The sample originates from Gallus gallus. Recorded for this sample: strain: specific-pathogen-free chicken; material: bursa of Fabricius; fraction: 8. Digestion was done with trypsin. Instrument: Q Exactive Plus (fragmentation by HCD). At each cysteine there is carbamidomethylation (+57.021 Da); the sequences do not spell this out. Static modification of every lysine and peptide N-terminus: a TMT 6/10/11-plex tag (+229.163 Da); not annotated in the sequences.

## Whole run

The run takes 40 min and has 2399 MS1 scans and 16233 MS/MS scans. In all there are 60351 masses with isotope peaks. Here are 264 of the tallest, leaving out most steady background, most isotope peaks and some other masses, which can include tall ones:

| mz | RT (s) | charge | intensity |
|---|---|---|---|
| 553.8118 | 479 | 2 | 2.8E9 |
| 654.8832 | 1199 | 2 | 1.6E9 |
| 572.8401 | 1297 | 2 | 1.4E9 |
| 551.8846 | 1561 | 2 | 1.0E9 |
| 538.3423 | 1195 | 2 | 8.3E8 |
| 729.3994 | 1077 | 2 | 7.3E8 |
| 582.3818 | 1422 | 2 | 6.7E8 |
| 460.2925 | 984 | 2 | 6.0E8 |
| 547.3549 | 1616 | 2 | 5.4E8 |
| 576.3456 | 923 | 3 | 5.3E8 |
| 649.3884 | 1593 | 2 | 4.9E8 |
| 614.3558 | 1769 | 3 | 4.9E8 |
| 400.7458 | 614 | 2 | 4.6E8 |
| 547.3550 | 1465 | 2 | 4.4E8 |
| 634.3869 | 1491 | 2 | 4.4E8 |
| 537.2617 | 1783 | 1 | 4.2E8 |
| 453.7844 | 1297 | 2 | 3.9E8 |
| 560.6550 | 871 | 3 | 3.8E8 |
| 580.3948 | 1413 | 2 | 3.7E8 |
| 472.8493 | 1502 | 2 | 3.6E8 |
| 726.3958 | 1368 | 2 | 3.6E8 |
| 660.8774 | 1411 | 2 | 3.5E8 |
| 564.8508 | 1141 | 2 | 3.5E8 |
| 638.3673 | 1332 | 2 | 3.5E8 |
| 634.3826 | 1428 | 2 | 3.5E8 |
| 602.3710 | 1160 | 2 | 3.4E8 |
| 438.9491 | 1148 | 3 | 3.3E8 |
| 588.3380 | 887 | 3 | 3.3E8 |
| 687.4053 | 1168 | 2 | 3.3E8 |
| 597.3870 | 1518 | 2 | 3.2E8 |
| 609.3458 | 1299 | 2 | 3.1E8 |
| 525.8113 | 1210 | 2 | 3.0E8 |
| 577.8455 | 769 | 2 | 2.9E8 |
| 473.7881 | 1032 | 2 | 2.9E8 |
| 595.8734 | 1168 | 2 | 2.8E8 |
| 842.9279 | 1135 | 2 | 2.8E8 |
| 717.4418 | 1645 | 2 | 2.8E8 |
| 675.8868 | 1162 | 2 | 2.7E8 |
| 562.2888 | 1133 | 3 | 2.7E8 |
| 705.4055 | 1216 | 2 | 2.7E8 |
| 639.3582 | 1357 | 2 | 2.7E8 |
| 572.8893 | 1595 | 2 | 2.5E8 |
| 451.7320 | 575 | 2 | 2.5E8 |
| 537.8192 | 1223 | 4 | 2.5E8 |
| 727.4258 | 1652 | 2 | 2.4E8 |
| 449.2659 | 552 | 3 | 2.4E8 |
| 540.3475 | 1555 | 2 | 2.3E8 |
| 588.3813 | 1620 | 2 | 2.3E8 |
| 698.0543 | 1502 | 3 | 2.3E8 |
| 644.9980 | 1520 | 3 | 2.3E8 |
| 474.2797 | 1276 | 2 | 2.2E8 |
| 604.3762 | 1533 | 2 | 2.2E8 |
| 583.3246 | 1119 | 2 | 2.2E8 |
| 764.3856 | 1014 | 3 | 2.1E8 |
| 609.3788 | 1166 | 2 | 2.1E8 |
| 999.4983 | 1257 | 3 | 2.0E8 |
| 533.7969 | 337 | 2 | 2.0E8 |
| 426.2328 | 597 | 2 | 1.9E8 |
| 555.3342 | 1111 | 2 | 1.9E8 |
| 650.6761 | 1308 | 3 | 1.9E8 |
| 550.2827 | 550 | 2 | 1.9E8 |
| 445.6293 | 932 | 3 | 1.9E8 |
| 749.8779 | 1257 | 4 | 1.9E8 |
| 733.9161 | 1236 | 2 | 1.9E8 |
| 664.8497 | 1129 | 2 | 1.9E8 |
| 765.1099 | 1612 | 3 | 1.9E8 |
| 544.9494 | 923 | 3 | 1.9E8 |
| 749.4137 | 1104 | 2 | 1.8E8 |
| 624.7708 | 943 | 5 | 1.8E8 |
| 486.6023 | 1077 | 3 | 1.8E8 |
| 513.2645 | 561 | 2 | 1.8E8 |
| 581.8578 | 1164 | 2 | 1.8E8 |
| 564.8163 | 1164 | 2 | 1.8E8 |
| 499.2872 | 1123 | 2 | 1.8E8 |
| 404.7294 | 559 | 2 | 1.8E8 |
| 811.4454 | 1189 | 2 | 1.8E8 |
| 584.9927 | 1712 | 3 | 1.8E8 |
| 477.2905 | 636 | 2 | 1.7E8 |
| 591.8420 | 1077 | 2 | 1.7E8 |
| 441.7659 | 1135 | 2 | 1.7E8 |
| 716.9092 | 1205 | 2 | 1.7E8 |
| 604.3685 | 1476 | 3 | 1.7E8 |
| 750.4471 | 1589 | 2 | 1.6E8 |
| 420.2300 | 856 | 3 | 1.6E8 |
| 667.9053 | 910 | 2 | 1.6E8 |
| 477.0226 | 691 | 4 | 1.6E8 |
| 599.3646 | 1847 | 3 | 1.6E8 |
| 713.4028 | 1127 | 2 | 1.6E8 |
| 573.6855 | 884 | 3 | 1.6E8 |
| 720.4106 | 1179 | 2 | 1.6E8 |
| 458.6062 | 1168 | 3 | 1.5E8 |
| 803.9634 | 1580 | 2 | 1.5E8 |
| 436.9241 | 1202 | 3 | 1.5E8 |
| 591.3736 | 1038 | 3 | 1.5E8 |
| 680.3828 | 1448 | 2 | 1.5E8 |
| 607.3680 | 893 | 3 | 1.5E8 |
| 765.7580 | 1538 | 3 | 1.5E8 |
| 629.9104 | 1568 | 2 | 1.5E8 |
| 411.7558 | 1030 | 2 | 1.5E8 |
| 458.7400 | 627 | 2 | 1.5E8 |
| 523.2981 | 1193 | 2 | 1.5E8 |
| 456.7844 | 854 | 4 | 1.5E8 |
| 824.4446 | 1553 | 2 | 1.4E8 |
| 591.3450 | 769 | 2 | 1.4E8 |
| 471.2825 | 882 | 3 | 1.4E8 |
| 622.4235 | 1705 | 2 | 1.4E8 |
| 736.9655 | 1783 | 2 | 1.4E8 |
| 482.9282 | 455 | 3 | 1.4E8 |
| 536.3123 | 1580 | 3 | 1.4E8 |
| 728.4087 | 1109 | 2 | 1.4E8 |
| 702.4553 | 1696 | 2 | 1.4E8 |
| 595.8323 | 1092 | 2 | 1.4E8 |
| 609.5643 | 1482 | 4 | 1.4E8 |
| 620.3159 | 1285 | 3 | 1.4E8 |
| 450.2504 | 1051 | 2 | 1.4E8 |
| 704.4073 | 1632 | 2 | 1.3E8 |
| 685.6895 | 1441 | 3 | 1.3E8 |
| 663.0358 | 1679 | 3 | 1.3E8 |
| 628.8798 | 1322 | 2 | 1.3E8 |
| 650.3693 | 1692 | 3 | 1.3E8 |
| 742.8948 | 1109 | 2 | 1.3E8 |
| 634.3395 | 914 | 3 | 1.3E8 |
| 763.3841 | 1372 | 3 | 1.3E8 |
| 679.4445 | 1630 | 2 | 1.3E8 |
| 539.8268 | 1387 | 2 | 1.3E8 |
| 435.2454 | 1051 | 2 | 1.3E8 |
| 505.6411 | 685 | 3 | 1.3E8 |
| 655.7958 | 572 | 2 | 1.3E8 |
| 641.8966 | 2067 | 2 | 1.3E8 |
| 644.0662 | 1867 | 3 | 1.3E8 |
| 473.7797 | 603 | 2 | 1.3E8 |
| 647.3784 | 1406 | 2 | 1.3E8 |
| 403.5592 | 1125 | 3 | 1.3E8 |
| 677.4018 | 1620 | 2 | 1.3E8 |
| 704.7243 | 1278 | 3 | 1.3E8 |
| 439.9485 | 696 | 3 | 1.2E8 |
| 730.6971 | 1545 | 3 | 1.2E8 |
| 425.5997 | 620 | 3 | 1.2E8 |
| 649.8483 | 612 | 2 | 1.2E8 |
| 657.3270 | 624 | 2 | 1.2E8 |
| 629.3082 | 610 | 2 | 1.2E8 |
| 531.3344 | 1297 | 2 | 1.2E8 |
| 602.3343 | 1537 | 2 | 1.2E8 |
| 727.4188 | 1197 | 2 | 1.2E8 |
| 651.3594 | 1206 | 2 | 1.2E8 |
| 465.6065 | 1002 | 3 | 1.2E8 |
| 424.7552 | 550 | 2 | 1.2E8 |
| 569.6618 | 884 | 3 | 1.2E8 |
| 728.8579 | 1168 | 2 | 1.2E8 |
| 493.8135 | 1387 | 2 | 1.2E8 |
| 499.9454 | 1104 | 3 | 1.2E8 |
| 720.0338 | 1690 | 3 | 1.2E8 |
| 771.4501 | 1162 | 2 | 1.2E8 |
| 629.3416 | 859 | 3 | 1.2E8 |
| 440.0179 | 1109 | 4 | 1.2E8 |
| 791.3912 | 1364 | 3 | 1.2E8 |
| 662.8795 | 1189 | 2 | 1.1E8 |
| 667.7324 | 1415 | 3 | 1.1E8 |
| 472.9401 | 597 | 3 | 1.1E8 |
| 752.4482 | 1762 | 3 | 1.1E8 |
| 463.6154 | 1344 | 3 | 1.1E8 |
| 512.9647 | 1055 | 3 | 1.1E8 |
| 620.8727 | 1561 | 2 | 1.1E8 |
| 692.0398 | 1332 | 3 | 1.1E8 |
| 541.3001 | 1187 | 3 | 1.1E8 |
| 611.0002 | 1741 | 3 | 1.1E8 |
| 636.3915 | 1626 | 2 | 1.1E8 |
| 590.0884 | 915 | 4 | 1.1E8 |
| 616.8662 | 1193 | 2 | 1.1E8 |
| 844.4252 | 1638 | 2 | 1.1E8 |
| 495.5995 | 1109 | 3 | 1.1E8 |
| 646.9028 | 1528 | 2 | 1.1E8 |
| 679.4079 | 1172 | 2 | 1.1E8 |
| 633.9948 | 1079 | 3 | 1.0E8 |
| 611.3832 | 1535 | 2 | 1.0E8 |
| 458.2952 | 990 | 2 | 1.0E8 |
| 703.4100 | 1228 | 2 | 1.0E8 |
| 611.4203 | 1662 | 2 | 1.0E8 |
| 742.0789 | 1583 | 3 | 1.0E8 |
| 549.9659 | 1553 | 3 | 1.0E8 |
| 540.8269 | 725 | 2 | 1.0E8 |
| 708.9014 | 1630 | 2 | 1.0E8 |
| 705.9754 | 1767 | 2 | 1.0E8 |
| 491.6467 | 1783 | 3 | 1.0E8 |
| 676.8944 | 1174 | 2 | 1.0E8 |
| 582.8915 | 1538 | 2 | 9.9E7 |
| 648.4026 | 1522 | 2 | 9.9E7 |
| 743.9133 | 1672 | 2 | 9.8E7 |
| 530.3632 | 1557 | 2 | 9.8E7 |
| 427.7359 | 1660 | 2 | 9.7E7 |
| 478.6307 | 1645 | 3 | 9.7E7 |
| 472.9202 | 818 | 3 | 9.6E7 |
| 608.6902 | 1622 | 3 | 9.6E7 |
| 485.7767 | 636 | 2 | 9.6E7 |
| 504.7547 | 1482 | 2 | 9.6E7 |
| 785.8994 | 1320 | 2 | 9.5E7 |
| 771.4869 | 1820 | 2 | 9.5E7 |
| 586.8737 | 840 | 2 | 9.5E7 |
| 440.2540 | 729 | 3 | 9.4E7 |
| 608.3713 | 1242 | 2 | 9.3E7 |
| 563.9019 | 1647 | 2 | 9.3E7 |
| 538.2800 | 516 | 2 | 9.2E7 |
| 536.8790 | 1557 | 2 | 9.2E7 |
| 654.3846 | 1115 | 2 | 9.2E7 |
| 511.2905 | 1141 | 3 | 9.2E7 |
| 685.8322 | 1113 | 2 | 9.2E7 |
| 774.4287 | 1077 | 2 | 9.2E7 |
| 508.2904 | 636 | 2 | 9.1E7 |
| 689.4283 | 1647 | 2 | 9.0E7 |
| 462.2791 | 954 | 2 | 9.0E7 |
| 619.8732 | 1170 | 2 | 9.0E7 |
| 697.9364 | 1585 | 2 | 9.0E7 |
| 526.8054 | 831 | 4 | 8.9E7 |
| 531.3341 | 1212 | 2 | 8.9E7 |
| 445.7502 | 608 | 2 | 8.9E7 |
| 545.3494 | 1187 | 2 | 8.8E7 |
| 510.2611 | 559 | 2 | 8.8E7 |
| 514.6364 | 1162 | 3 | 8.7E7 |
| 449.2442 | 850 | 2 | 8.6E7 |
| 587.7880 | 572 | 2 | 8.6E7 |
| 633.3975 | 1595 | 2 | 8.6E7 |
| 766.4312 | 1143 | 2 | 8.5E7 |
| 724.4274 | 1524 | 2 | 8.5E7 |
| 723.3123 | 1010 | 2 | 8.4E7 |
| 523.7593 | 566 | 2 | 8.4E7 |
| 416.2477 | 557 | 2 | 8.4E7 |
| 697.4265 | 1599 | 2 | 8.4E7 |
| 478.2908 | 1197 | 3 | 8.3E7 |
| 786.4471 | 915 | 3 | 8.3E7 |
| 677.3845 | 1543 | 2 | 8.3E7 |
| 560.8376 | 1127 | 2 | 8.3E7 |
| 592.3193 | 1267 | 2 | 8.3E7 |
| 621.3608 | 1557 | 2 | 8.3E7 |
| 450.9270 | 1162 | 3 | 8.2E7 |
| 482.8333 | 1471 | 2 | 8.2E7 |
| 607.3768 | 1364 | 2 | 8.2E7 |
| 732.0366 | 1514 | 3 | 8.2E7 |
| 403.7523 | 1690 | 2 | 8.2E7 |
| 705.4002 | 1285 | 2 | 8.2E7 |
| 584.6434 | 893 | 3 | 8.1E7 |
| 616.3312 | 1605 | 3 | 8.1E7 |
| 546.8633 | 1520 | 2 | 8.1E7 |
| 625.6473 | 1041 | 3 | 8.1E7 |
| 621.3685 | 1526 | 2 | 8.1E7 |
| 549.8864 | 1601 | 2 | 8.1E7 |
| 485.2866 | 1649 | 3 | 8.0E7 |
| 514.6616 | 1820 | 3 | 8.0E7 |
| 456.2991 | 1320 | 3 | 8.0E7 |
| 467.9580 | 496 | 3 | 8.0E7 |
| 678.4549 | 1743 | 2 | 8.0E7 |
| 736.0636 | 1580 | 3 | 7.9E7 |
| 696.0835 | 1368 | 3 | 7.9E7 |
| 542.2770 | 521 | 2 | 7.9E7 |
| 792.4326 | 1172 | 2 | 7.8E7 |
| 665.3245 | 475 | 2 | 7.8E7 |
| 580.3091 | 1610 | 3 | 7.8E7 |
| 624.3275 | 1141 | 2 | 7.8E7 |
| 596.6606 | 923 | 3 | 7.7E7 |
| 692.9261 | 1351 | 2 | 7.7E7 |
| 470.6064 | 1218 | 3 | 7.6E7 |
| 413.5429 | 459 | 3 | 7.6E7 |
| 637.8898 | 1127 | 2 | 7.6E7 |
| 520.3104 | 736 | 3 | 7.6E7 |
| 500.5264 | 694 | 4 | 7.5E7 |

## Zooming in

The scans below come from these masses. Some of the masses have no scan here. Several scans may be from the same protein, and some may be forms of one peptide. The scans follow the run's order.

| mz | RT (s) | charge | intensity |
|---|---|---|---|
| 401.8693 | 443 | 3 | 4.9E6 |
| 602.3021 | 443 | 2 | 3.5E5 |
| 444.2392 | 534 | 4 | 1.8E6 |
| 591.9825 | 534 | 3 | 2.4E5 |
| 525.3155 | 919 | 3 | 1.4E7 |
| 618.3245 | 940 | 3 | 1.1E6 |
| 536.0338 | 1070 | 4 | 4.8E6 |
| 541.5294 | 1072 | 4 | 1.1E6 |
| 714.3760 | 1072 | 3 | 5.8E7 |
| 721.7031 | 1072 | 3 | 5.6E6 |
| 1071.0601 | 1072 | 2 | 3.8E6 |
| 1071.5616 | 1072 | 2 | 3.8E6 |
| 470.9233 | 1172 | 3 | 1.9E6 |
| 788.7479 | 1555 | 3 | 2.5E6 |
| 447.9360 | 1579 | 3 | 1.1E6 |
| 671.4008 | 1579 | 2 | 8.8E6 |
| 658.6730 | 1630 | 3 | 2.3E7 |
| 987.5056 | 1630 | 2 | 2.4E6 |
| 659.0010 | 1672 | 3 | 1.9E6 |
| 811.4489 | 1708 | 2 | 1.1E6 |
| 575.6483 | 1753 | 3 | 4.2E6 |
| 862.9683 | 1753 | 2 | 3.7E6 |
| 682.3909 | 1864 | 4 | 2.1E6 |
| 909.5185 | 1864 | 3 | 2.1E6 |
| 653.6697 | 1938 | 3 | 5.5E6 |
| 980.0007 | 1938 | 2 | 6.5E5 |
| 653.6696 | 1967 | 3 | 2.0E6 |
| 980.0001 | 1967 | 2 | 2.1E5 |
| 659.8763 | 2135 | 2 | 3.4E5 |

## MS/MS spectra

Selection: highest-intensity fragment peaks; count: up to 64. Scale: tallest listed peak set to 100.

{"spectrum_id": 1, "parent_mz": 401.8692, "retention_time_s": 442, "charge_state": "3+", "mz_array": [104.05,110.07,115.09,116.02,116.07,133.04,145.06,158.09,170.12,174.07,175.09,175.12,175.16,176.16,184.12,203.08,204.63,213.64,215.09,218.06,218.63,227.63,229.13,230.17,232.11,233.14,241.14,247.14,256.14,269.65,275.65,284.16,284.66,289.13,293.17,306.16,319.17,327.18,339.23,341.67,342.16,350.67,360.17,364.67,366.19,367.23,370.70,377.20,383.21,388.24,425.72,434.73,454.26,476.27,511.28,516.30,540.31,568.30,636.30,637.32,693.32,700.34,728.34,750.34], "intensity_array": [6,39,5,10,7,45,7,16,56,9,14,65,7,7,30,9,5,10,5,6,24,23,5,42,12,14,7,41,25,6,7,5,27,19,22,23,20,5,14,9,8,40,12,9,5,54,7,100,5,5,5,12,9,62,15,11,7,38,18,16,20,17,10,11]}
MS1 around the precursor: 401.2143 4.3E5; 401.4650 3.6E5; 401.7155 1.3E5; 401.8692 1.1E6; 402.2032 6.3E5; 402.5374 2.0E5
Peptide: HSGGCVAMR
How sure: very high
Peak identities: 175.12 (y1), 306.16 (y2), 377.20 (y3), 476.27 (y4), 636.30 (y5), 693.32 (y6), 750.34 (y7), 367.23 (b1), 184.12 (b1 2+), 454.26 (b2), 227.63 (b2 2+), 511.28 (b3), 256.14 (b3 2+), 568.30 (b4), 284.66 (b4 2+), 728.34 (b5), 364.67 (b5 2+), 158.09 (y1-NH3), 289.13 (y2-NH3), 360.17 (y3-NH3), 218.63 (b2-H2O 2+), 247.14 (b3-H2O 2+), 275.65 (b4-H2O 2+), 339.23 (a1), 540.31 (a4), 700.34 (a5), 145.06 (internal SG), 175.09 (internal AM-CO), 203.08 (internal AM), 218.06 (internal GC), 104.05 (immonium M), 110.07 (immonium H), 133.04 (immonium C(cam)), 230.17 (intact tag)

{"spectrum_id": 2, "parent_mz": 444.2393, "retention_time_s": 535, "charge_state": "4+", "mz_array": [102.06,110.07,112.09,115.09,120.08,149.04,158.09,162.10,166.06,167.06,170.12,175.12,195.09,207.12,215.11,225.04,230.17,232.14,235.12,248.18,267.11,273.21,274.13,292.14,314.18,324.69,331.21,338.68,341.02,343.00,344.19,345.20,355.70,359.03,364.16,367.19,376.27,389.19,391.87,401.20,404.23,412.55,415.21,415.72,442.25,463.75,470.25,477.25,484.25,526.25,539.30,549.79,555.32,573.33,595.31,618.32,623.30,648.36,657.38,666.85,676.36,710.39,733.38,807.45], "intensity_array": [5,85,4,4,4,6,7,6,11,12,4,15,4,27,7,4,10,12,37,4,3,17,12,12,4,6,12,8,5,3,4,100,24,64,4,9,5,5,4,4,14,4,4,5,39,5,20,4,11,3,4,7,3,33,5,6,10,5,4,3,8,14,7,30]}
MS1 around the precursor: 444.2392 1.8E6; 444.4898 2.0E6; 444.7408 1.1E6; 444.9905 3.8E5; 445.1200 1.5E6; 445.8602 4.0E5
Peptide: DPPHGPHPHELVGR
How sure: very high
Peak identities: 175.12 (y1), 232.14 (y2), 331.21 (y3), 573.33 (y5), 710.39 (y6), 355.70 (y6 2+), 807.45 (y7), 404.23 (y7 2+), 549.79 (y10 2+), 618.32 (y11 2+), 412.55 (y11 3+), 666.85 (y12 2+), 477.25 (y13 3+), 345.20 (b1), 442.25 (b2), 539.30 (b3), 676.36 (b4), 338.68 (b4 2+), 733.38 (b5), 367.19 (b5 2+), 415.72 (b6 2+), 484.25 (b7 2+), 401.20 (b9 3+), 158.09 (y1-NH3), 215.11 (y2-NH3), 314.18 (y3-NH3), 555.32 (y5-H2O), 463.75 (y8-H2O 2+), 648.36 (a4), 195.09 (internal HG), 207.12 (internal PH-CO), 235.12 (internal PH), 267.11 (internal HE), 292.14 (internal PHG), 364.16 (internal PHE), 389.19 (internal PPHG), 526.25 (internal PHGPH), 623.30 (internal PPHGPH), 102.06 (immonium E), 110.07 (immonium H), 112.09 (immonium R-NH3), 230.17 (intact tag)

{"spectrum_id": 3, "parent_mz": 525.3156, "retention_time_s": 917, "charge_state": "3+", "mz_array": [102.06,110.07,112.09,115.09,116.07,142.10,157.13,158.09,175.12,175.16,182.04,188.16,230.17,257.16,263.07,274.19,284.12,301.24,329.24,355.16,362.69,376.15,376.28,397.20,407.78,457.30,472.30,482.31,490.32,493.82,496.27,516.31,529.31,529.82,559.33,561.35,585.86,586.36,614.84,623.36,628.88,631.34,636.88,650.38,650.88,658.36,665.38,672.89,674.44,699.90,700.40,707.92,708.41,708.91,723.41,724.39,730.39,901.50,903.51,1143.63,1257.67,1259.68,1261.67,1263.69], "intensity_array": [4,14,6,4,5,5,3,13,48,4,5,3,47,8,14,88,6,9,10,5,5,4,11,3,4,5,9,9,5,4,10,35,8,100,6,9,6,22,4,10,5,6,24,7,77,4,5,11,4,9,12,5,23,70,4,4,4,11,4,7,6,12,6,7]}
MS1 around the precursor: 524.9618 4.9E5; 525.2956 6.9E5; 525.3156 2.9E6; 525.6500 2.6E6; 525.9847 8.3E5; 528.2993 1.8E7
Peptide: VQKEDIEVR
How sure: very high
Peak identities: 175.12 (y1), 274.19 (y2), 516.31 (y4), 631.34 (y5), 559.33 (y7 2+), 623.36 (y8 2+), 329.24 (b1), 457.30 (b2), 407.78 (b3 2+), 472.30 (b4 2+), 529.82 (b5 2+), 586.36 (b6 2+), 650.88 (b7 2+), 158.09 (y1-NH3), 257.16 (y2-NH3), 614.84 (y8-NH3 2+), 301.24 (a1), 730.39 (internal QKED), 102.06 (immonium E), 112.09 (immonium R-NH3), 230.17 (intact tag)

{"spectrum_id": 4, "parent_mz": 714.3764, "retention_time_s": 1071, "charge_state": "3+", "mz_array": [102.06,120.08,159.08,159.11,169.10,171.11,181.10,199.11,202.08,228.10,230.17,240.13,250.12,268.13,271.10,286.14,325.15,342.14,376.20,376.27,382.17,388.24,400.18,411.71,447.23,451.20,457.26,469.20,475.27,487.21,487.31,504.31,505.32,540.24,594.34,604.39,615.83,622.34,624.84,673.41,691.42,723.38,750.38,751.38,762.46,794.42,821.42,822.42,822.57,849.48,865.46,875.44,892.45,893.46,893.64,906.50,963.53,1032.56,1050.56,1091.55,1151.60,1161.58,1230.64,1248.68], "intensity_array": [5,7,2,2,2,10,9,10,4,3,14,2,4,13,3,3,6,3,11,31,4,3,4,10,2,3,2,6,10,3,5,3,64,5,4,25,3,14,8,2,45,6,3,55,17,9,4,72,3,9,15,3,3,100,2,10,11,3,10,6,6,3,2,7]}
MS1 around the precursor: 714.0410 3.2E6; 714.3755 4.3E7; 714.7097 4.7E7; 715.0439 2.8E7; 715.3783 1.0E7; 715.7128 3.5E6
Peptide: GTSFEAAPTSGGSASVEK
How sure: very high
Peak identities: 376.27 (y1), 505.32 (y2), 604.39 (y3), 691.42 (y4), 762.46 (y5), 849.48 (y6), 906.50 (y7), 963.53 (y8), 1050.56 (y9), 1151.60 (y10), 1248.68 (y11), 624.84 (y11 2+), 388.24 (b2), 475.27 (b3), 622.34 (b4), 751.38 (b5), 822.42 (b6), 893.46 (b7), 1091.55 (b9), 487.31 (y2-H2O), 673.41 (y4-H2O), 1032.56 (y9-H2O), 1230.64 (y11-H2O), 615.83 (y11-H2O 2+), 457.26 (b3-H2O), 875.44 (b7-H2O), 594.34 (a4), 723.38 (a5), 794.42 (a6), 865.46 (a7), 159.08 (internal SA), 169.10 (internal AP), 171.11 (internal PT-CO), 181.10 (internal PT-H2O), 199.11 (internal PT), 202.08 (internal SGG), 240.13 (internal AAP), 268.13 (internal PTS-H2O), 286.14 (internal PTS), 400.18 (internal PTSGG), 487.21 (internal PTSGGS), 102.06 (immonium E), 120.08 (immonium F), 230.17 (intact tag)

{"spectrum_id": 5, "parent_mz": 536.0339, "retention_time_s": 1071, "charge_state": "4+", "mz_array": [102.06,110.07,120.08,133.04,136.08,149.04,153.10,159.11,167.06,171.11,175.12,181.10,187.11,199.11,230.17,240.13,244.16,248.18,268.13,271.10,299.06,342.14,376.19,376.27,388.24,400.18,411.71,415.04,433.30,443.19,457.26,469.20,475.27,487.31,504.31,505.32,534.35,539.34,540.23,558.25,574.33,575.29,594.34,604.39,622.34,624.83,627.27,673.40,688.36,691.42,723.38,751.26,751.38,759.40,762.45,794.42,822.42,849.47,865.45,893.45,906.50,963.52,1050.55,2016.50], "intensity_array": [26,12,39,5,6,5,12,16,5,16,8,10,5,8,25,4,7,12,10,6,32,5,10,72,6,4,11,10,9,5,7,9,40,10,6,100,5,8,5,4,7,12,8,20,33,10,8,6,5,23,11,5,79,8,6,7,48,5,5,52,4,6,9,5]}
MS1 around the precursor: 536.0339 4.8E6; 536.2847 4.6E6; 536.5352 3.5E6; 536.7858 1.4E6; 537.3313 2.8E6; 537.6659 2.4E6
The same neutral mass as scan 4, at another charge and at about the same time. Shared peaks include scan 4's y3, y4, y5, y6, y7, y8, y9 and y11 2+.
Peptide: GTSFEAAPTSGGSASVEK
How sure: very high
Peak identities: 376.27 (y1), 505.32 (y2), 604.39 (y3), 691.42 (y4), 762.45 (y5), 849.47 (y6), 906.50 (y7), 963.52 (y8), 1050.55 (y9), 624.83 (y11 2+), 388.24 (b2), 475.27 (b3), 622.34 (b4), 751.38 (b5), 822.42 (b6), 893.45 (b7), 487.31 (y2-H2O), 244.16 (y2-H2O 2+), 673.40 (y4-H2O), 457.26 (b3-H2O), 594.34 (a4), 723.38 (a5), 794.42 (a6), 159.11 (internal SV-CO), 171.11 (internal PT-CO), 181.10 (internal PT-H2O), 187.11 (internal SV), 199.11 (internal PT), 240.13 (internal AAP), 400.18 (internal PTSGG), 102.06 (immonium E), 120.08 (immonium F), 230.17 (intact tag)

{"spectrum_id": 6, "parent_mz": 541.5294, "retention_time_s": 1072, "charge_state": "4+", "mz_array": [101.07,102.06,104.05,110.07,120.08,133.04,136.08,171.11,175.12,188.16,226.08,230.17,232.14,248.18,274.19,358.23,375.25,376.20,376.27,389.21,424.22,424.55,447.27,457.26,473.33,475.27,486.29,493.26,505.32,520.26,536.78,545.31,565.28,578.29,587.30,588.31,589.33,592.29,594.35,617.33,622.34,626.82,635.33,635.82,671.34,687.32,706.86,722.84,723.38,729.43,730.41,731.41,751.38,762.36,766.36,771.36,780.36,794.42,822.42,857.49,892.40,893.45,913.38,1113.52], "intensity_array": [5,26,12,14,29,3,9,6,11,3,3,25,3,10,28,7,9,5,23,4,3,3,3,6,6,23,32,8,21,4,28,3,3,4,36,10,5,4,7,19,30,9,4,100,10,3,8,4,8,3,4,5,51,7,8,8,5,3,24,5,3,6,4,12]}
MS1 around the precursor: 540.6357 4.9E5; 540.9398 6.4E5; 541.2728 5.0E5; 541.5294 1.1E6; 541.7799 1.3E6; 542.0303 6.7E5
Compared with scan 4, this peptide measures about 21.98 Da heavier. Recurring here: scan 4's b3, b4, b5, b6, b7 and y1. Shifted by that mass, divided by the ion's charge: that scan's y11 2+ to 635.82.
Peptide: GTSFEAAPTSGGSASVEK and a sodium ion in place of a proton (+21.982 Da), position not fixed by the fragments
How sure: high
Peak identities: 376.27 (y1), 493.26 (y8 2+), 536.78 (y9 2+), 587.30 (y10 2+), 635.82 (y11 2+), 671.34 (y12 2+), 706.86 (y13 2+), 475.27 (b3), 622.34 (b4), 751.38 (b5), 822.42 (b6), 893.45 (b7), 578.29 (y10-H2O 2+), 626.82 (y11-H2O 2+), 457.26 (b3-H2O), 447.27 (a3), 594.35 (a4), 723.38 (a5), 794.42 (a6), 102.06 (immonium E), 120.08 (immonium F), 230.17 (intact tag)

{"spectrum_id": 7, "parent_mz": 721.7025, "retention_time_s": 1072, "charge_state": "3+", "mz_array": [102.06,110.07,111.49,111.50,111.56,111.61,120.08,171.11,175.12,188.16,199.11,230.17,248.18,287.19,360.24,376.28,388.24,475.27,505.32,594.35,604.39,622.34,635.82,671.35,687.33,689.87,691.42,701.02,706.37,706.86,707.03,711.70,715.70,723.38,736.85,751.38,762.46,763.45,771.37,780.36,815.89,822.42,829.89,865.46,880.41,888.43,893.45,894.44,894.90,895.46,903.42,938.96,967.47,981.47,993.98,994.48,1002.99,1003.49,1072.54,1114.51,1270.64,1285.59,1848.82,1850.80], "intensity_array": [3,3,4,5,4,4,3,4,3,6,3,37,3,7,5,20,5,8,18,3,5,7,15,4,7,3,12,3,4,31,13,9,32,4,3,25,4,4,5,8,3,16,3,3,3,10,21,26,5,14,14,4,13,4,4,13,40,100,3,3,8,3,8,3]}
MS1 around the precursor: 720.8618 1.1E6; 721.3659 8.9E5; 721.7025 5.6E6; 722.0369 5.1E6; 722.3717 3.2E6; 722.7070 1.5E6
The same neutral mass and time as scan 6, whose b3, b4, b5, b6, b7, y11 2+, y12 2+ and y13 2+ recur. So this is probably the same peptide, although on its own this scan gives no match.
Peptide: no peptide assigned

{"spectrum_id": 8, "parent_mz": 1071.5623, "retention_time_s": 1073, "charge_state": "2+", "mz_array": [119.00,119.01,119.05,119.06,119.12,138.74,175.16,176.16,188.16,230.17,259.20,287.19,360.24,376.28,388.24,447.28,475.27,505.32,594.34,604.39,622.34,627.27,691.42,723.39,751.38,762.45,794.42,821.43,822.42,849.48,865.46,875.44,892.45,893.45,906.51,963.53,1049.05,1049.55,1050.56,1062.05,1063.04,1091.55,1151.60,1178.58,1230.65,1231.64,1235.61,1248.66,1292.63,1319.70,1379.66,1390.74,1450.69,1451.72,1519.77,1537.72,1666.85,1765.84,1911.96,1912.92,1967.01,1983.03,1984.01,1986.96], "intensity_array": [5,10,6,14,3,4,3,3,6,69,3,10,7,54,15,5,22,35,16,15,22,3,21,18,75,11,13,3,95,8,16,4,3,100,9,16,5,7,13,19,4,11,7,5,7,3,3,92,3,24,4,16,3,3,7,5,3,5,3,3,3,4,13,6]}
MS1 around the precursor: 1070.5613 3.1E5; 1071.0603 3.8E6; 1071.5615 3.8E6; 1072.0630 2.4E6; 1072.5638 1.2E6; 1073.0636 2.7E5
Peptide: GTSFEAAPTSGGSASVEK via the M+1 peak
How sure: very high
Peak identities: 376.28 (y1), 505.32 (y2), 691.42 (y4), 762.45 (y5), 849.48 (y6), 906.51 (y7), 963.53 (y8), 1050.56 (y9), 1151.60 (y10), 1248.66 (y11), 1319.70 (y12), 1390.74 (y13), 1519.77 (y14), 1666.85 (y15), 287.19 (b1), 388.24 (b2), 475.27 (b3), 622.34 (b4), 751.38 (b5), 822.42 (b6), 893.45 (b7), 1091.55 (b9), 1178.58 (b10), 1235.61 (b11), 1292.63 (b12), 1379.66 (b13), 1450.69 (b14), 1537.72 (b15), 1765.84 (b17), 1230.65 (y11-H2O), 1231.64 (y11-NH3), 875.44 (b7-H2O), 259.20 (a1), 360.24 (a2), 447.28 (a3), 594.34 (a4), 723.39 (a5), 794.42 (a6), 865.46 (a7), 1062.05 (precursor-H2O 2+), 230.17 (intact tag)

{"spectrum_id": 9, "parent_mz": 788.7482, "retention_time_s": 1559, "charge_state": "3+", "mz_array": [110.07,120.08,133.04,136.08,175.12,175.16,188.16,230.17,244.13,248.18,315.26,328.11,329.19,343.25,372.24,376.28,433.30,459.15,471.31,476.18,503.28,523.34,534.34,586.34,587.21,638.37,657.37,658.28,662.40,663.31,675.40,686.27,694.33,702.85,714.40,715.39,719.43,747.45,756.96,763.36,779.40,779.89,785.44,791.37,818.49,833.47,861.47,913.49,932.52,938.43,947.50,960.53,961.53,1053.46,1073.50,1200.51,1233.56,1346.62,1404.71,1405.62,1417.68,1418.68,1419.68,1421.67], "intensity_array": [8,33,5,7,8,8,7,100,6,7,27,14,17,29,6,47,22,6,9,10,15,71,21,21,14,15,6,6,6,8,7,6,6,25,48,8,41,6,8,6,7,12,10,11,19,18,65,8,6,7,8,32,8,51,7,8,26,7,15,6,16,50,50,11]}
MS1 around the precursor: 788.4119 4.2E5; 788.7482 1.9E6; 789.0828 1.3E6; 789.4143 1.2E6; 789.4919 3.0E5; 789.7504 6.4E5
Peptide: AAVDAGFVPN[+0.9840]DMQVGQTGK
How sure: high
Alternative assignments: AAVDAGFVPNDMQ[+0.9840]VGQTGK - very low
Peak identities under the best match: 376.28 (y1), 433.30 (y2), 534.34 (y3), 662.40 (y4), 719.43 (y5), 818.49 (y6), 1404.71 (y11), 702.85 (y11 2+), 372.24 (b2), 471.31 (b3), 586.34 (b4), 657.37 (b5), 714.40 (b6), 861.47 (b7), 960.53 (b8), 1418.68 (b12), 694.33 (y11-NH3 2+), 833.47 (a7), 328.11 (internal PN[+0.9840]D), 587.21 (internal PN[+0.9840]DMQ), 120.08 (immonium F), 230.17 (intact tag), 1419.68 (b12 iso1)

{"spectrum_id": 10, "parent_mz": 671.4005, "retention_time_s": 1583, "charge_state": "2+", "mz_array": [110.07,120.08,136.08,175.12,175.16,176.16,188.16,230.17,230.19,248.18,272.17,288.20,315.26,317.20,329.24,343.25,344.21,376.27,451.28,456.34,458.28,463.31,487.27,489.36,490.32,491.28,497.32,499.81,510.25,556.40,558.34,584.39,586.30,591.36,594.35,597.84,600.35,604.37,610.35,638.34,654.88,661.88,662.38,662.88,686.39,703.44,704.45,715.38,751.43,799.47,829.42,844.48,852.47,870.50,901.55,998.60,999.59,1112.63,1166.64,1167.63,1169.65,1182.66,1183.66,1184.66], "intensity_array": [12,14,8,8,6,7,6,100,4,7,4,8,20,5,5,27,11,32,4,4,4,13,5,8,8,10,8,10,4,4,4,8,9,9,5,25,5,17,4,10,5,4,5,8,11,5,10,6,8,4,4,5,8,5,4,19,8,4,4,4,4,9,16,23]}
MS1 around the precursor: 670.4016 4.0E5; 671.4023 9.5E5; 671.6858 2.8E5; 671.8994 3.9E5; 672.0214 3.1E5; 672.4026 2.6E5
Peptide: NFFLTNK
How sure: very high
Peak identities: 376.27 (y1), 490.32 (y2), 591.36 (y3), 704.45 (y4), 998.60 (y6), 344.21 (b1), 491.28 (b2), 638.34 (b3), 751.43 (b4), 852.47 (b5), 610.35 (a3), 662.38 (precursor-H2O 2+), 662.88 (precursor-NH3 2+), 120.08 (immonium F), 230.17 (intact tag)
Probably co-isolated: EQLDNQLDAYMSK (3+, m/z 671.68): 463.31 (y2), 487.27 (b2), 594.35 (y3), 600.35 (b3), 715.38 (b4), 829.42 (b5)

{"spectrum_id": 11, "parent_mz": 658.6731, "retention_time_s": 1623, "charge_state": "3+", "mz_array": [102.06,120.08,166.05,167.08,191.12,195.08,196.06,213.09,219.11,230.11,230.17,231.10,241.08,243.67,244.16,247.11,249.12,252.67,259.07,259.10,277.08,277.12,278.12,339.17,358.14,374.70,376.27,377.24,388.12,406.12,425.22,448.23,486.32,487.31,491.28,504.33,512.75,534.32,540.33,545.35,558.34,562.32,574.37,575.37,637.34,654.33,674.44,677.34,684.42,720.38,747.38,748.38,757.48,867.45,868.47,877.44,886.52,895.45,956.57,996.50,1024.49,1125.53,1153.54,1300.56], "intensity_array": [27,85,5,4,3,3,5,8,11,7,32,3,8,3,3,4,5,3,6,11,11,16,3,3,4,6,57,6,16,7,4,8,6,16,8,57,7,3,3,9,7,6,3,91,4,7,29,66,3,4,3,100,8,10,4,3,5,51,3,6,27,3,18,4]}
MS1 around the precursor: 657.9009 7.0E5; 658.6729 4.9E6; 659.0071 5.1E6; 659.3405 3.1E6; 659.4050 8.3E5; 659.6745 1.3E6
Peptide: FNADAFEEM[+15.9949]VAQK
How sure: very high
Peak identities: 376.27 (y1), 504.33 (y2), 252.67 (y2 2+), 575.37 (y3), 674.44 (y4), 377.24 (b1), 491.28 (b2), 562.32 (b3), 677.34 (b4), 748.38 (b5), 895.45 (b6), 1024.49 (b7), 1153.54 (b8), 486.32 (y2-H2O), 487.31 (y2-NH3), 244.16 (y2-NH3 2+), 558.34 (y3-NH3), 757.48 (y5-CH4SO), 886.52 (y6-CH4SO), 877.44 (b6-H2O), 534.32 (a3), 867.45 (a6), 996.50 (a7), 637.34 (precursor-CH4SO 3+), 219.11 (internal M[+15.9949]V-CO), 247.11 (internal M[+15.9949]V), 249.12 (internal FE-CO), 259.07 (internal EM[+15.9949]-H2O), 277.08 (internal EM[+15.9949]), 277.12 (internal FE), 102.06 (immonium E), 120.08 (immonium F), 230.17 (intact tag)

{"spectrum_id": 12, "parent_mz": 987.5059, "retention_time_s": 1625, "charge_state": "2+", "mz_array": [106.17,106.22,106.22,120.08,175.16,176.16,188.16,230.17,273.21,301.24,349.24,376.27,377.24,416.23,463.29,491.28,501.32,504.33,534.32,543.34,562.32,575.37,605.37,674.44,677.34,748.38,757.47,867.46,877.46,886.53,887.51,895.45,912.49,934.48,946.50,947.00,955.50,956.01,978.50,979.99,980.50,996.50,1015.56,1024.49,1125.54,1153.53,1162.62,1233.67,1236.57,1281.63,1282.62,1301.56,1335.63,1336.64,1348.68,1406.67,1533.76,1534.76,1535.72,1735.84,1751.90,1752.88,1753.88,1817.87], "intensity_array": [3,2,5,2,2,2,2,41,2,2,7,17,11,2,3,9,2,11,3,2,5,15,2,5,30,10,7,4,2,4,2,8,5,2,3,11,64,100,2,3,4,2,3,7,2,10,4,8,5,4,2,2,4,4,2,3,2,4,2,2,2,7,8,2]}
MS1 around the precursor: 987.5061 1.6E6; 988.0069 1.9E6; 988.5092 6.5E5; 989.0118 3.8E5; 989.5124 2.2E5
Same neutral mass as scan 11, at another charge and at about the same time. Recurring here: scan 11's b5, b6, b7, b8, y1, y2, y3 and y4.
Peptide: FNADAFEEM[+15.9949]VAQK
How sure: very high
Peak identities: 376.27 (y1), 504.33 (y2), 575.37 (y3), 674.44 (y4), 377.24 (b1), 491.28 (b2), 562.32 (b3), 677.34 (b4), 748.38 (b5), 895.45 (b6), 1024.49 (b7), 1153.53 (b8), 757.47 (y5-CH4SO), 1015.56 (y7-CH4SO), 1233.67 (y9-CH4SO), 1236.57 (b9-CH4SO), 1335.63 (b10-CH4SO), 1406.67 (b11-CH4SO), 349.24 (a1), 463.29 (a2), 534.32 (a3), 867.46 (a6), 996.50 (a7), 1125.54 (a8), 955.50 (precursor-CH4SO 2+), 978.50 (precursor-H2O 2+), 120.08 (immonium F), 230.17 (intact tag), 956.01 (precursor-CH4SO 2+ iso1)

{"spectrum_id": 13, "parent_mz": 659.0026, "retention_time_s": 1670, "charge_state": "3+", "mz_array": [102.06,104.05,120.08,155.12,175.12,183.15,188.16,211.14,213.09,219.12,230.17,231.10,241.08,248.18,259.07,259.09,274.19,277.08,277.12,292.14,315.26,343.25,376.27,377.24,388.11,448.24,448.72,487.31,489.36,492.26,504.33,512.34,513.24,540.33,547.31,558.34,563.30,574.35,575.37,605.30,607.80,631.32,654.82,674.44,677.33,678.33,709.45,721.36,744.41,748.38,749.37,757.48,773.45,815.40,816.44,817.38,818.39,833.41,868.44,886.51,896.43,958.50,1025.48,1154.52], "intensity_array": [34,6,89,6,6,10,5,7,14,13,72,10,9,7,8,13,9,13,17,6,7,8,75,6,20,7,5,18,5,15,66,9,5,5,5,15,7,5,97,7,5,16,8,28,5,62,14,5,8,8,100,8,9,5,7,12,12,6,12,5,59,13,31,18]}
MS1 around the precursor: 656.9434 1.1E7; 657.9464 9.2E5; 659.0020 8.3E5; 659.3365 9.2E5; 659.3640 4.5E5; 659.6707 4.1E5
Compared with scan 11, this peptide measures about 0.99 Da heavier. Shared peaks include that scan's b1, y1, y2, y3 and y4. Shifted by that mass: scan 11's b2 to 492.26, b3 to 563.30, b4 to 678.33, b5 to 749.37, b6 to 896.43.
Peptide: FN[+0.9840]ADAFEEM[+15.9949]VAQK
How sure: very high
Peak identities: 376.27 (y1), 504.33 (y2), 575.37 (y3), 674.44 (y4), 377.24 (b1), 492.26 (b2), 563.30 (b3), 678.33 (b4), 749.37 (b5), 896.43 (b6), 1025.48 (b7), 1154.52 (b8), 487.31 (y2-NH3), 558.34 (y3-NH3), 757.48 (y5-CH4SO), 605.30 (y8-NH3 2+), 868.44 (a6), 231.10 (internal EE-CO), 241.08 (internal EE-H2O), 259.09 (internal EE), 277.08 (internal EM[+15.9949]), 277.12 (internal FE), 102.06 (immonium E), 104.05 (immonium M), 120.08 (immonium F), 230.17 (intact tag)

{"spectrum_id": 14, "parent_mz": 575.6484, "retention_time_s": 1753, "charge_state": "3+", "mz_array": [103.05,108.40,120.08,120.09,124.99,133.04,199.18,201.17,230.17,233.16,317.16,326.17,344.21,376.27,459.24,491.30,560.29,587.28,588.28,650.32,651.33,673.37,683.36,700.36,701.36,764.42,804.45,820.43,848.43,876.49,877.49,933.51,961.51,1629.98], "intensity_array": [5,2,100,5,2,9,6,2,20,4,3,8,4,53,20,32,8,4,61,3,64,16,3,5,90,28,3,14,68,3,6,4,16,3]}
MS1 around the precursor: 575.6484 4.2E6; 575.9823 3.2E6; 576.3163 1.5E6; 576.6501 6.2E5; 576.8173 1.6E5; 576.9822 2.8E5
Peptide: GGDEIFLLCDK
How sure: moderate
Alternative assignments: GGDEIFILCDK - very low
Peak identities under the best match: 376.27 (y1), 491.30 (y2), 651.33 (y3), 326.17 (y3 2+), 764.42 (y4), 877.49 (y5), 344.21 (b2), 459.24 (b3), 588.28 (b4), 701.36 (b5), 848.43 (b6), 961.51 (b7), 317.16 (y3-H2O 2+), 683.36 (b5-H2O), 560.29 (a4), 673.37 (a5), 820.43 (a6), 120.08 (immonium F), 133.04 (immonium C(cam)), 230.17 (intact tag)

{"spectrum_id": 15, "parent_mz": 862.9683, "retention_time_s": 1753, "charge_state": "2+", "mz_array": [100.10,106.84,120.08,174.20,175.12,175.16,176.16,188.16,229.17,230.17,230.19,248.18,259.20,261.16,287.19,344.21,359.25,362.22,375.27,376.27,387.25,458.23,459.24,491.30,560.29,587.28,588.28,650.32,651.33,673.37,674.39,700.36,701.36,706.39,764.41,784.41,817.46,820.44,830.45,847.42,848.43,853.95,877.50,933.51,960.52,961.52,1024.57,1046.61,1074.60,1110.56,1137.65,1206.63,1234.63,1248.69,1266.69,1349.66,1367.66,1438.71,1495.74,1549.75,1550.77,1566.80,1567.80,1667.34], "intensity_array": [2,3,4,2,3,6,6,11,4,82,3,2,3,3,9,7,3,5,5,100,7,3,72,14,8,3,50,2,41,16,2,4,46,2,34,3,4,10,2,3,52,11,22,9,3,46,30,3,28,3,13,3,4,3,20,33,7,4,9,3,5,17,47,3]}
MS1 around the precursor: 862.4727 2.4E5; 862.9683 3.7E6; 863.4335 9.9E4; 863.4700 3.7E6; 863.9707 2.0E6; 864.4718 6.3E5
Peptide: GGDEIFLLCDK
How sure: moderate
Alternative assignments: GGDEIFILCDK - very low
Peak identities under the best match: 376.27 (y1), 491.30 (y2), 651.33 (y3), 764.41 (y4), 877.50 (y5), 1024.57 (y6), 1137.65 (y7), 1266.69 (y8), 287.19 (b1), 344.21 (b2), 459.24 (b3), 588.28 (b4), 701.36 (b5), 848.43 (b6), 961.52 (b7), 1074.60 (b8), 1234.63 (b9), 1349.66 (b10), 359.25 (y1-NH3), 1248.69 (y8-H2O), 259.20 (a1), 560.29 (a4), 673.37 (a5), 820.44 (a6), 1206.63 (a9), 853.95 (precursor-H2O 2+), 261.16 (internal IF), 120.08 (immonium F), 230.17 (intact tag)

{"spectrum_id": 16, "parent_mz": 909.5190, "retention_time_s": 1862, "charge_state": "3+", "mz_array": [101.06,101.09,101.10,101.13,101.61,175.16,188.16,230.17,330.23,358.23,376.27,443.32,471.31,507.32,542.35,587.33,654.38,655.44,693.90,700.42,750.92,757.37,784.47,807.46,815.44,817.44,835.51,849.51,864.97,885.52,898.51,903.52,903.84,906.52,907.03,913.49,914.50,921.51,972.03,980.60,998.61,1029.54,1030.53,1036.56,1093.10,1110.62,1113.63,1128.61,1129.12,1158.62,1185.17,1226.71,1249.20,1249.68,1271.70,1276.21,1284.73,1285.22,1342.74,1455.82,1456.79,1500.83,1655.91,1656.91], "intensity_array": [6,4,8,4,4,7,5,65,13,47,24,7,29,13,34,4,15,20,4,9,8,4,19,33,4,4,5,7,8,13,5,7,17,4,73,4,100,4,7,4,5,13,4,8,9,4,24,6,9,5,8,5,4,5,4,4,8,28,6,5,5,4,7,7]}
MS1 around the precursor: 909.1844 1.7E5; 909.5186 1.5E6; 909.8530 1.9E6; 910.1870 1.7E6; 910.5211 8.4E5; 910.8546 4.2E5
Peptide: QLALETIDINKDPYFMK
How sure: very high
Peak identities: 376.27 (y1), 507.32 (y2), 654.38 (y3), 817.44 (y4), 914.50 (y5), 693.90 (y7 2+), 1500.83 (y8), 750.92 (y8 2+), 807.46 (y9 2+), 864.97 (y10 2+), 921.51 (y11 2+), 972.03 (y12 2+), 1036.56 (y13 2+), 1093.10 (y14 2+), 1128.61 (y15 2+), 1185.17 (y16 2+), 358.23 (b1), 471.31 (b2), 542.35 (b3), 655.44 (b4), 784.47 (b5), 885.52 (b6), 998.61 (b7), 1113.63 (b8), 1226.71 (b9), 849.51 (b11 2+), 907.03 (b12 2+), 1110.62 (b15 2+), 980.60 (b7-H2O), 898.51 (b12-NH3 2+), 330.23 (a1), 443.32 (a2), 903.52 (precursor-H2O 3+), 903.84 (precursor-NH3 3+), 587.33 (internal NKD), 700.42 (internal DINK), 230.17 (intact tag), 1129.12 (y15 2+ iso1)

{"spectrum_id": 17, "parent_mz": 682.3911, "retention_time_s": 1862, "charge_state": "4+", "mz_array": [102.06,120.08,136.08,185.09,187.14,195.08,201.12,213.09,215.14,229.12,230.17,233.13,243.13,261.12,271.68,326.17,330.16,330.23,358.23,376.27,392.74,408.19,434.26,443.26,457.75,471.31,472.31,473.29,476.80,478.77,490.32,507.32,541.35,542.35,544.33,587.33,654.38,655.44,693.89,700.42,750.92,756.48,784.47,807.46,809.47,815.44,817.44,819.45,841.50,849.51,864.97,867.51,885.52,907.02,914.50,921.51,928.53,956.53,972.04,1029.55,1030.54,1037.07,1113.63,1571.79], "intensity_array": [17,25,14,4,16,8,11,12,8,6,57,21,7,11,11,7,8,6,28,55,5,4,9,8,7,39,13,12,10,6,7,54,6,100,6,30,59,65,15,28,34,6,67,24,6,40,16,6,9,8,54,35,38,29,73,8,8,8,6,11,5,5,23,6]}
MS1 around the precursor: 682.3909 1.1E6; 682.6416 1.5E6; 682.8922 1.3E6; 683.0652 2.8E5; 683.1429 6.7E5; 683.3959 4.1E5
Same neutral mass as scan 16, at another charge and at about the same time. Shared peaks include that scan's y4, y5, y7 2+, y8 2+, y9 2+, y10 2+, y11 2+ and y12 2+.
Peptide: QLALETIDINKDPYFMK
How sure: very high
Peak identities: 376.27 (y1), 507.32 (y2), 654.38 (y3), 817.44 (y4), 914.50 (y5), 457.75 (y5 2+), 693.89 (y7 2+), 750.92 (y8 2+), 807.46 (y9 2+), 864.97 (y10 2+), 921.51 (y11 2+), 972.04 (y12 2+), 358.23 (b1), 471.31 (b2), 542.35 (b3), 655.44 (b4), 784.47 (b5), 885.52 (b6), 1113.63 (b8), 849.51 (b11 2+), 907.02 (b12 2+), 867.51 (b6-H2O), 330.23 (a1), 756.48 (a5), 185.09 (internal DP-CO), 187.14 (internal TI-CO), 201.12 (internal ID-CO), 213.09 (internal DP), 215.14 (internal TI), 229.12 (internal ID), 233.13 (internal PY-CO), 243.13 (internal LE), 261.12 (internal PY), 330.16 (internal TID), 408.19 (internal PYF), 472.31 (internal NK), 473.29 (internal KD), 587.33 (internal NKD), 700.42 (internal DINK), 102.06 (immonium E), 120.08 (immonium F), 136.08 (immonium Y), 230.17 (intact tag)

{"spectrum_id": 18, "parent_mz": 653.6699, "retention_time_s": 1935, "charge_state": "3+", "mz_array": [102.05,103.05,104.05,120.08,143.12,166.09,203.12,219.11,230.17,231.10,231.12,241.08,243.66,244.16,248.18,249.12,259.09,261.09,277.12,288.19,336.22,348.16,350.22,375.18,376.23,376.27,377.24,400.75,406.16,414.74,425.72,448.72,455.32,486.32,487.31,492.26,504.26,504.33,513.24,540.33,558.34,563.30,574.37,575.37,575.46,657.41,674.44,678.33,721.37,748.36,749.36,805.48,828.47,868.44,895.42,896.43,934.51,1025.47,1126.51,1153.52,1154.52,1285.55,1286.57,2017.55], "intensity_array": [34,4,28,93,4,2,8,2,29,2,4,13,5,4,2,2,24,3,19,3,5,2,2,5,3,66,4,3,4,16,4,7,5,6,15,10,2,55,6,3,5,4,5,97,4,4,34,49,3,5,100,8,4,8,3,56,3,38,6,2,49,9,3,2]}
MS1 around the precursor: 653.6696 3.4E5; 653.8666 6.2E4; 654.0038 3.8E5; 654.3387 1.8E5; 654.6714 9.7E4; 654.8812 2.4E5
Compared with scan 13, the neutral mass is about 16.00 Da lighter. The peaks in common include scan 13's b5, b6, b7, b8, y1, y2, y3 and y4.
Peptide: FN[+0.9840]ADAFEEMVAQK
How sure: very high
Peak identities: 376.27 (y1), 504.33 (y2), 575.37 (y3), 288.19 (y3 2+), 674.44 (y4), 805.48 (y5), 377.24 (b1), 492.26 (b2), 563.30 (b3), 678.33 (b4), 749.36 (b5), 896.43 (b6), 1025.47 (b7), 1154.52 (b8), 1285.55 (b9), 486.32 (y2-H2O), 487.31 (y2-NH3), 244.16 (y2-NH3 2+), 558.34 (y3-NH3), 657.41 (y4-NH3), 721.37 (a5), 868.44 (a6), 1126.51 (a8), 203.12 (internal MV-CO), 219.11 (internal AF), 231.10 (internal EE-CO), 231.12 (internal MV), 241.08 (internal EE-H2O), 249.12 (internal FE-CO), 259.09 (internal EE), 261.09 (internal EM), 277.12 (internal FE), 348.16 (internal AFE), 406.16 (internal FEE), 102.05 (immonium E), 104.05 (immonium M), 120.08 (immonium F), 230.17 (intact tag)

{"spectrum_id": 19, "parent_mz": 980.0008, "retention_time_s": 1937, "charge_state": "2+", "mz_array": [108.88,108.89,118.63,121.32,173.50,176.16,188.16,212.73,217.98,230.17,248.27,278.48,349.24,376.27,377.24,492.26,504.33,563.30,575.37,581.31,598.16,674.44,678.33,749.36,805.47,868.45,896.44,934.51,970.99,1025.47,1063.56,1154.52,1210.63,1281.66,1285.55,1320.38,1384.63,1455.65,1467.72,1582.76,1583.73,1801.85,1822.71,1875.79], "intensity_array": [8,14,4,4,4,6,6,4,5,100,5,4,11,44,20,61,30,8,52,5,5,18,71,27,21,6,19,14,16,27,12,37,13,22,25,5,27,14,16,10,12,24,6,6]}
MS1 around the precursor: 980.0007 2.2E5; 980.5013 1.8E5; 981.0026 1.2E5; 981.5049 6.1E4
The same neutral mass as scan 18, in a different charge state and at about the same time. Shared peaks include scan 18's b7, b8, b9, y1, y2, y3, y4 and y5.
Peptide: FN[+0.9840]ADAFEEMVAQK
How sure: very high
Peak identities: 376.27 (y1), 504.33 (y2), 575.37 (y3), 674.44 (y4), 805.47 (y5), 934.51 (y6), 1063.56 (y7), 1210.63 (y8), 1281.66 (y9), 1467.72 (y11), 1582.76 (y12), 377.24 (b1), 492.26 (b2), 563.30 (b3), 678.33 (b4), 749.36 (b5), 896.44 (b6), 1025.47 (b7), 1154.52 (b8), 1285.55 (b9), 1384.63 (b10), 1455.65 (b11), 1583.73 (b12), 349.24 (a1), 970.99 (precursor-H2O 2+), 230.17 (intact tag)

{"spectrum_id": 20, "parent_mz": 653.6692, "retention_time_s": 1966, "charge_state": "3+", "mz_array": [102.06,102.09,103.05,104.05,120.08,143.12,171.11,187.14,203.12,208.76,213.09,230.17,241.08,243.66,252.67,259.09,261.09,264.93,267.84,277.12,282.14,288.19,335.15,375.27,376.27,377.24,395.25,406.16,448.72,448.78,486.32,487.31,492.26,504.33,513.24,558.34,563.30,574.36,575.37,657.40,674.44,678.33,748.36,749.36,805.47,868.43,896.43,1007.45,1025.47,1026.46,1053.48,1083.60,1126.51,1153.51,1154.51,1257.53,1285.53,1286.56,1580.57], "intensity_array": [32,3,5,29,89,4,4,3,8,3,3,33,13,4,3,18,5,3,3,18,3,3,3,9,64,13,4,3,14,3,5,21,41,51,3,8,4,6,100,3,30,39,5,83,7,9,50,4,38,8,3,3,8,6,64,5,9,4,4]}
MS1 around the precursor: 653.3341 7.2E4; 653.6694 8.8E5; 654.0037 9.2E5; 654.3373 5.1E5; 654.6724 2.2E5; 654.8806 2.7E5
Same neutral mass as scan 19, in a different charge state and at about the same time. The peaks in common include scan 19's b5, b6, b7, b8, y1, y2, y3 and y4.
Peptide: FN[+0.9840]ADAFEEMVAQK
How sure: very high
Peak identities: 376.27 (y1), 504.33 (y2), 252.67 (y2 2+), 575.37 (y3), 288.19 (y3 2+), 674.44 (y4), 377.24 (b1), 492.26 (b2), 563.30 (b3), 678.33 (b4), 749.36 (b5), 896.43 (b6), 1025.47 (b7), 1154.51 (b8), 486.32 (y2-H2O), 487.31 (y2-NH3), 558.34 (y3-NH3), 868.43 (a6), 1126.51 (a8), 143.12 (internal VA-CO), 171.11 (internal VA), 241.08 (internal EE-H2O), 259.09 (internal EE), 261.09 (internal EM), 277.12 (internal FE), 406.16 (internal FEE), 102.06 (immonium E), 104.05 (immonium M), 120.08 (immonium F), 230.17 (intact tag)

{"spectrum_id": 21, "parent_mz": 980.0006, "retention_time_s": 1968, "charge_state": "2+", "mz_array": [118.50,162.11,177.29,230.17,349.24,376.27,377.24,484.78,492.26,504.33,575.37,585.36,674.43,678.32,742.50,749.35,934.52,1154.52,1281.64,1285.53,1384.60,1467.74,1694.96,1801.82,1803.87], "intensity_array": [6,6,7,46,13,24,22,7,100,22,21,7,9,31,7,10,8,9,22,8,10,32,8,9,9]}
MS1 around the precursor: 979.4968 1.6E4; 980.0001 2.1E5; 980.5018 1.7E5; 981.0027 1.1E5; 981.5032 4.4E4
The same precursor as scan 19. The peaks in common include scan 19's b10, y1, y2, y3, y4, y6, y9 and y11.
Peptide: FN[+0.9840]ADAFEEMVAQK
How sure: very high
Peak identities: 376.27 (y1), 504.33 (y2), 575.37 (y3), 674.43 (y4), 934.52 (y6), 1281.64 (y9), 1467.74 (y11), 377.24 (b1), 492.26 (b2), 678.32 (b4), 749.35 (b5), 1154.52 (b8), 1285.53 (b9), 1384.60 (b10), 349.24 (a1), 230.17 (intact tag)

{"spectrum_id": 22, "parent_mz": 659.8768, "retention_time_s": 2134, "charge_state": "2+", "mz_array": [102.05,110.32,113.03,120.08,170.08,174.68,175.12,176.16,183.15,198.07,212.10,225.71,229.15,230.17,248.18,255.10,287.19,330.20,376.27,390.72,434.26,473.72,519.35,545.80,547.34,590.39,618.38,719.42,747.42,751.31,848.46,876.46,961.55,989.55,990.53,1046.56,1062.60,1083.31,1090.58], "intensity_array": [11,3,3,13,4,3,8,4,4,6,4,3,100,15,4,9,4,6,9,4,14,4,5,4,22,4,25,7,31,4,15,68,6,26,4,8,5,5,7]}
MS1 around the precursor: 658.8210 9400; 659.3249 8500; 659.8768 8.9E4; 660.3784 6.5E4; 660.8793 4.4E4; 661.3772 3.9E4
Peptide: GFLAEELTPL
How sure: very high
Peak identities: 229.15 (y2), 330.20 (y3), 287.19 (b1), 434.26 (b2), 547.34 (b3), 618.38 (b4), 747.42 (b5), 876.46 (b6), 989.55 (b7), 1090.58 (b8), 519.35 (a3), 719.42 (a5), 848.46 (a6), 961.55 (a7), 1062.60 (a8), 102.05 (immonium E), 120.08 (immonium F), 230.17 (intact tag)

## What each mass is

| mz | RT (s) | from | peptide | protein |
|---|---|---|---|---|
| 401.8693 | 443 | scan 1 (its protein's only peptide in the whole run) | HSGGCVAMR | PLA2R1 (rests on one peptide) |
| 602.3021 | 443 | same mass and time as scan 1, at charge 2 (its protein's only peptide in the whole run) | HSGGCVAMR | PLA2R1 (rests on one peptide) |
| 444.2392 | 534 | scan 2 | DPPHGPHPHELVGR | RELA |
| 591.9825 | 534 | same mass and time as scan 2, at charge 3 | DPPHGPHPHELVGR | RELA |
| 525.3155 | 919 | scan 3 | VQKEDIEVR | RELA |
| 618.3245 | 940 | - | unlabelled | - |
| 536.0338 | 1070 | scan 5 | GTSFEAAPTSGGSASVEK | ETFA |
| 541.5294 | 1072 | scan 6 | GTSFEAAPTSGGSASVEK + a sodium ion in place of a proton (+21.982 Da) (site open) | ETFA |
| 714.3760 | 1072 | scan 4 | GTSFEAAPTSGGSASVEK | ETFA |
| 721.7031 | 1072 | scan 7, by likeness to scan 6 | GTSFEAAPTSGGSASVEK with a sodium ion in place of a proton (+21.982 Da) (unlocalised) | ETFA |
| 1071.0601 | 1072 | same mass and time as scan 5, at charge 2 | GTSFEAAPTSGGSASVEK | ETFA |
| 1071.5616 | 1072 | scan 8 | GTSFEAAPTSGGSASVEK via the M+1 peak | ETFA |
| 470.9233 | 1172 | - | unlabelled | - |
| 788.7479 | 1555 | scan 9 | AAVDAGFVPN[+0.9840]DMQVGQTGK (site uncertain) | ETFA |
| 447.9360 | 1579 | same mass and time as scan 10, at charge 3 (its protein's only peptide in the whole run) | NFFLTNK | CAPN2 (rests on one peptide) |
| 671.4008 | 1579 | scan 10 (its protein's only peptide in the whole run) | NFFLTNK | CAPN2 (rests on one peptide) |
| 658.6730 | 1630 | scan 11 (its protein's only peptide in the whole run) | FNADAFEEM[+15.9949]VAQK | RPL10 (rests on one peptide) |
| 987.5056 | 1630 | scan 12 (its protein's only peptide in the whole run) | FNADAFEEM[+15.9949]VAQK | RPL10 (rests on one peptide) |
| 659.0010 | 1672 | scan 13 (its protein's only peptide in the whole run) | FN[+0.9840]ADAFEEM[+15.9949]VAQK | RPL10 (rests on one peptide) |
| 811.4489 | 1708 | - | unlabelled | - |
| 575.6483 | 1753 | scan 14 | GGDEIFLLCDK (I or L uncertain) | RELA (or a close relative) |
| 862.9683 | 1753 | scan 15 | GGDEIFLLCDK (I or L uncertain) | RELA (or a close relative) |
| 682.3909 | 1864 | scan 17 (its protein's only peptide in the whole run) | QLALETIDINKDPYFMK | SF3A2 (rests on one peptide) |
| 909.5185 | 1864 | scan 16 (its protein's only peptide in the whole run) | QLALETIDINKDPYFMK | SF3A2 (rests on one peptide) |
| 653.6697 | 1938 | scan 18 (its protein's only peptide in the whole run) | FN[+0.9840]ADAFEEMVAQK | RPL10 (rests on one peptide) |
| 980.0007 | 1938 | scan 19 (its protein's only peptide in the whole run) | FN[+0.9840]ADAFEEMVAQK | RPL10 (rests on one peptide) |
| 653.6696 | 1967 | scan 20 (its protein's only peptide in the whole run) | FN[+0.9840]ADAFEEMVAQK | RPL10 (rests on one peptide) |
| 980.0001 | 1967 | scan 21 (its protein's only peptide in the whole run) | FN[+0.9840]ADAFEEMVAQK | RPL10 (rests on one peptide) |
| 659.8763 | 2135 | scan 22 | GFLAEELTPL | ETFA |

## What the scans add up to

- Scans 2, 3, 14 and 15: 3 peptides of Transcription factor p65 (RELA, P98152). These scans cover residues 86-99 and 213-232 of its 558 residues. 1 of the peptides could also come from a close relative.
- Scans 4, 5, 6, 8, 9 and 22: 3 peptides of Electron transfer flavoprotein subunit alpha (ETFA, A0A8V1A376). These scans cover residues 110-119, 194-211 and 274-292 of its 357 residues.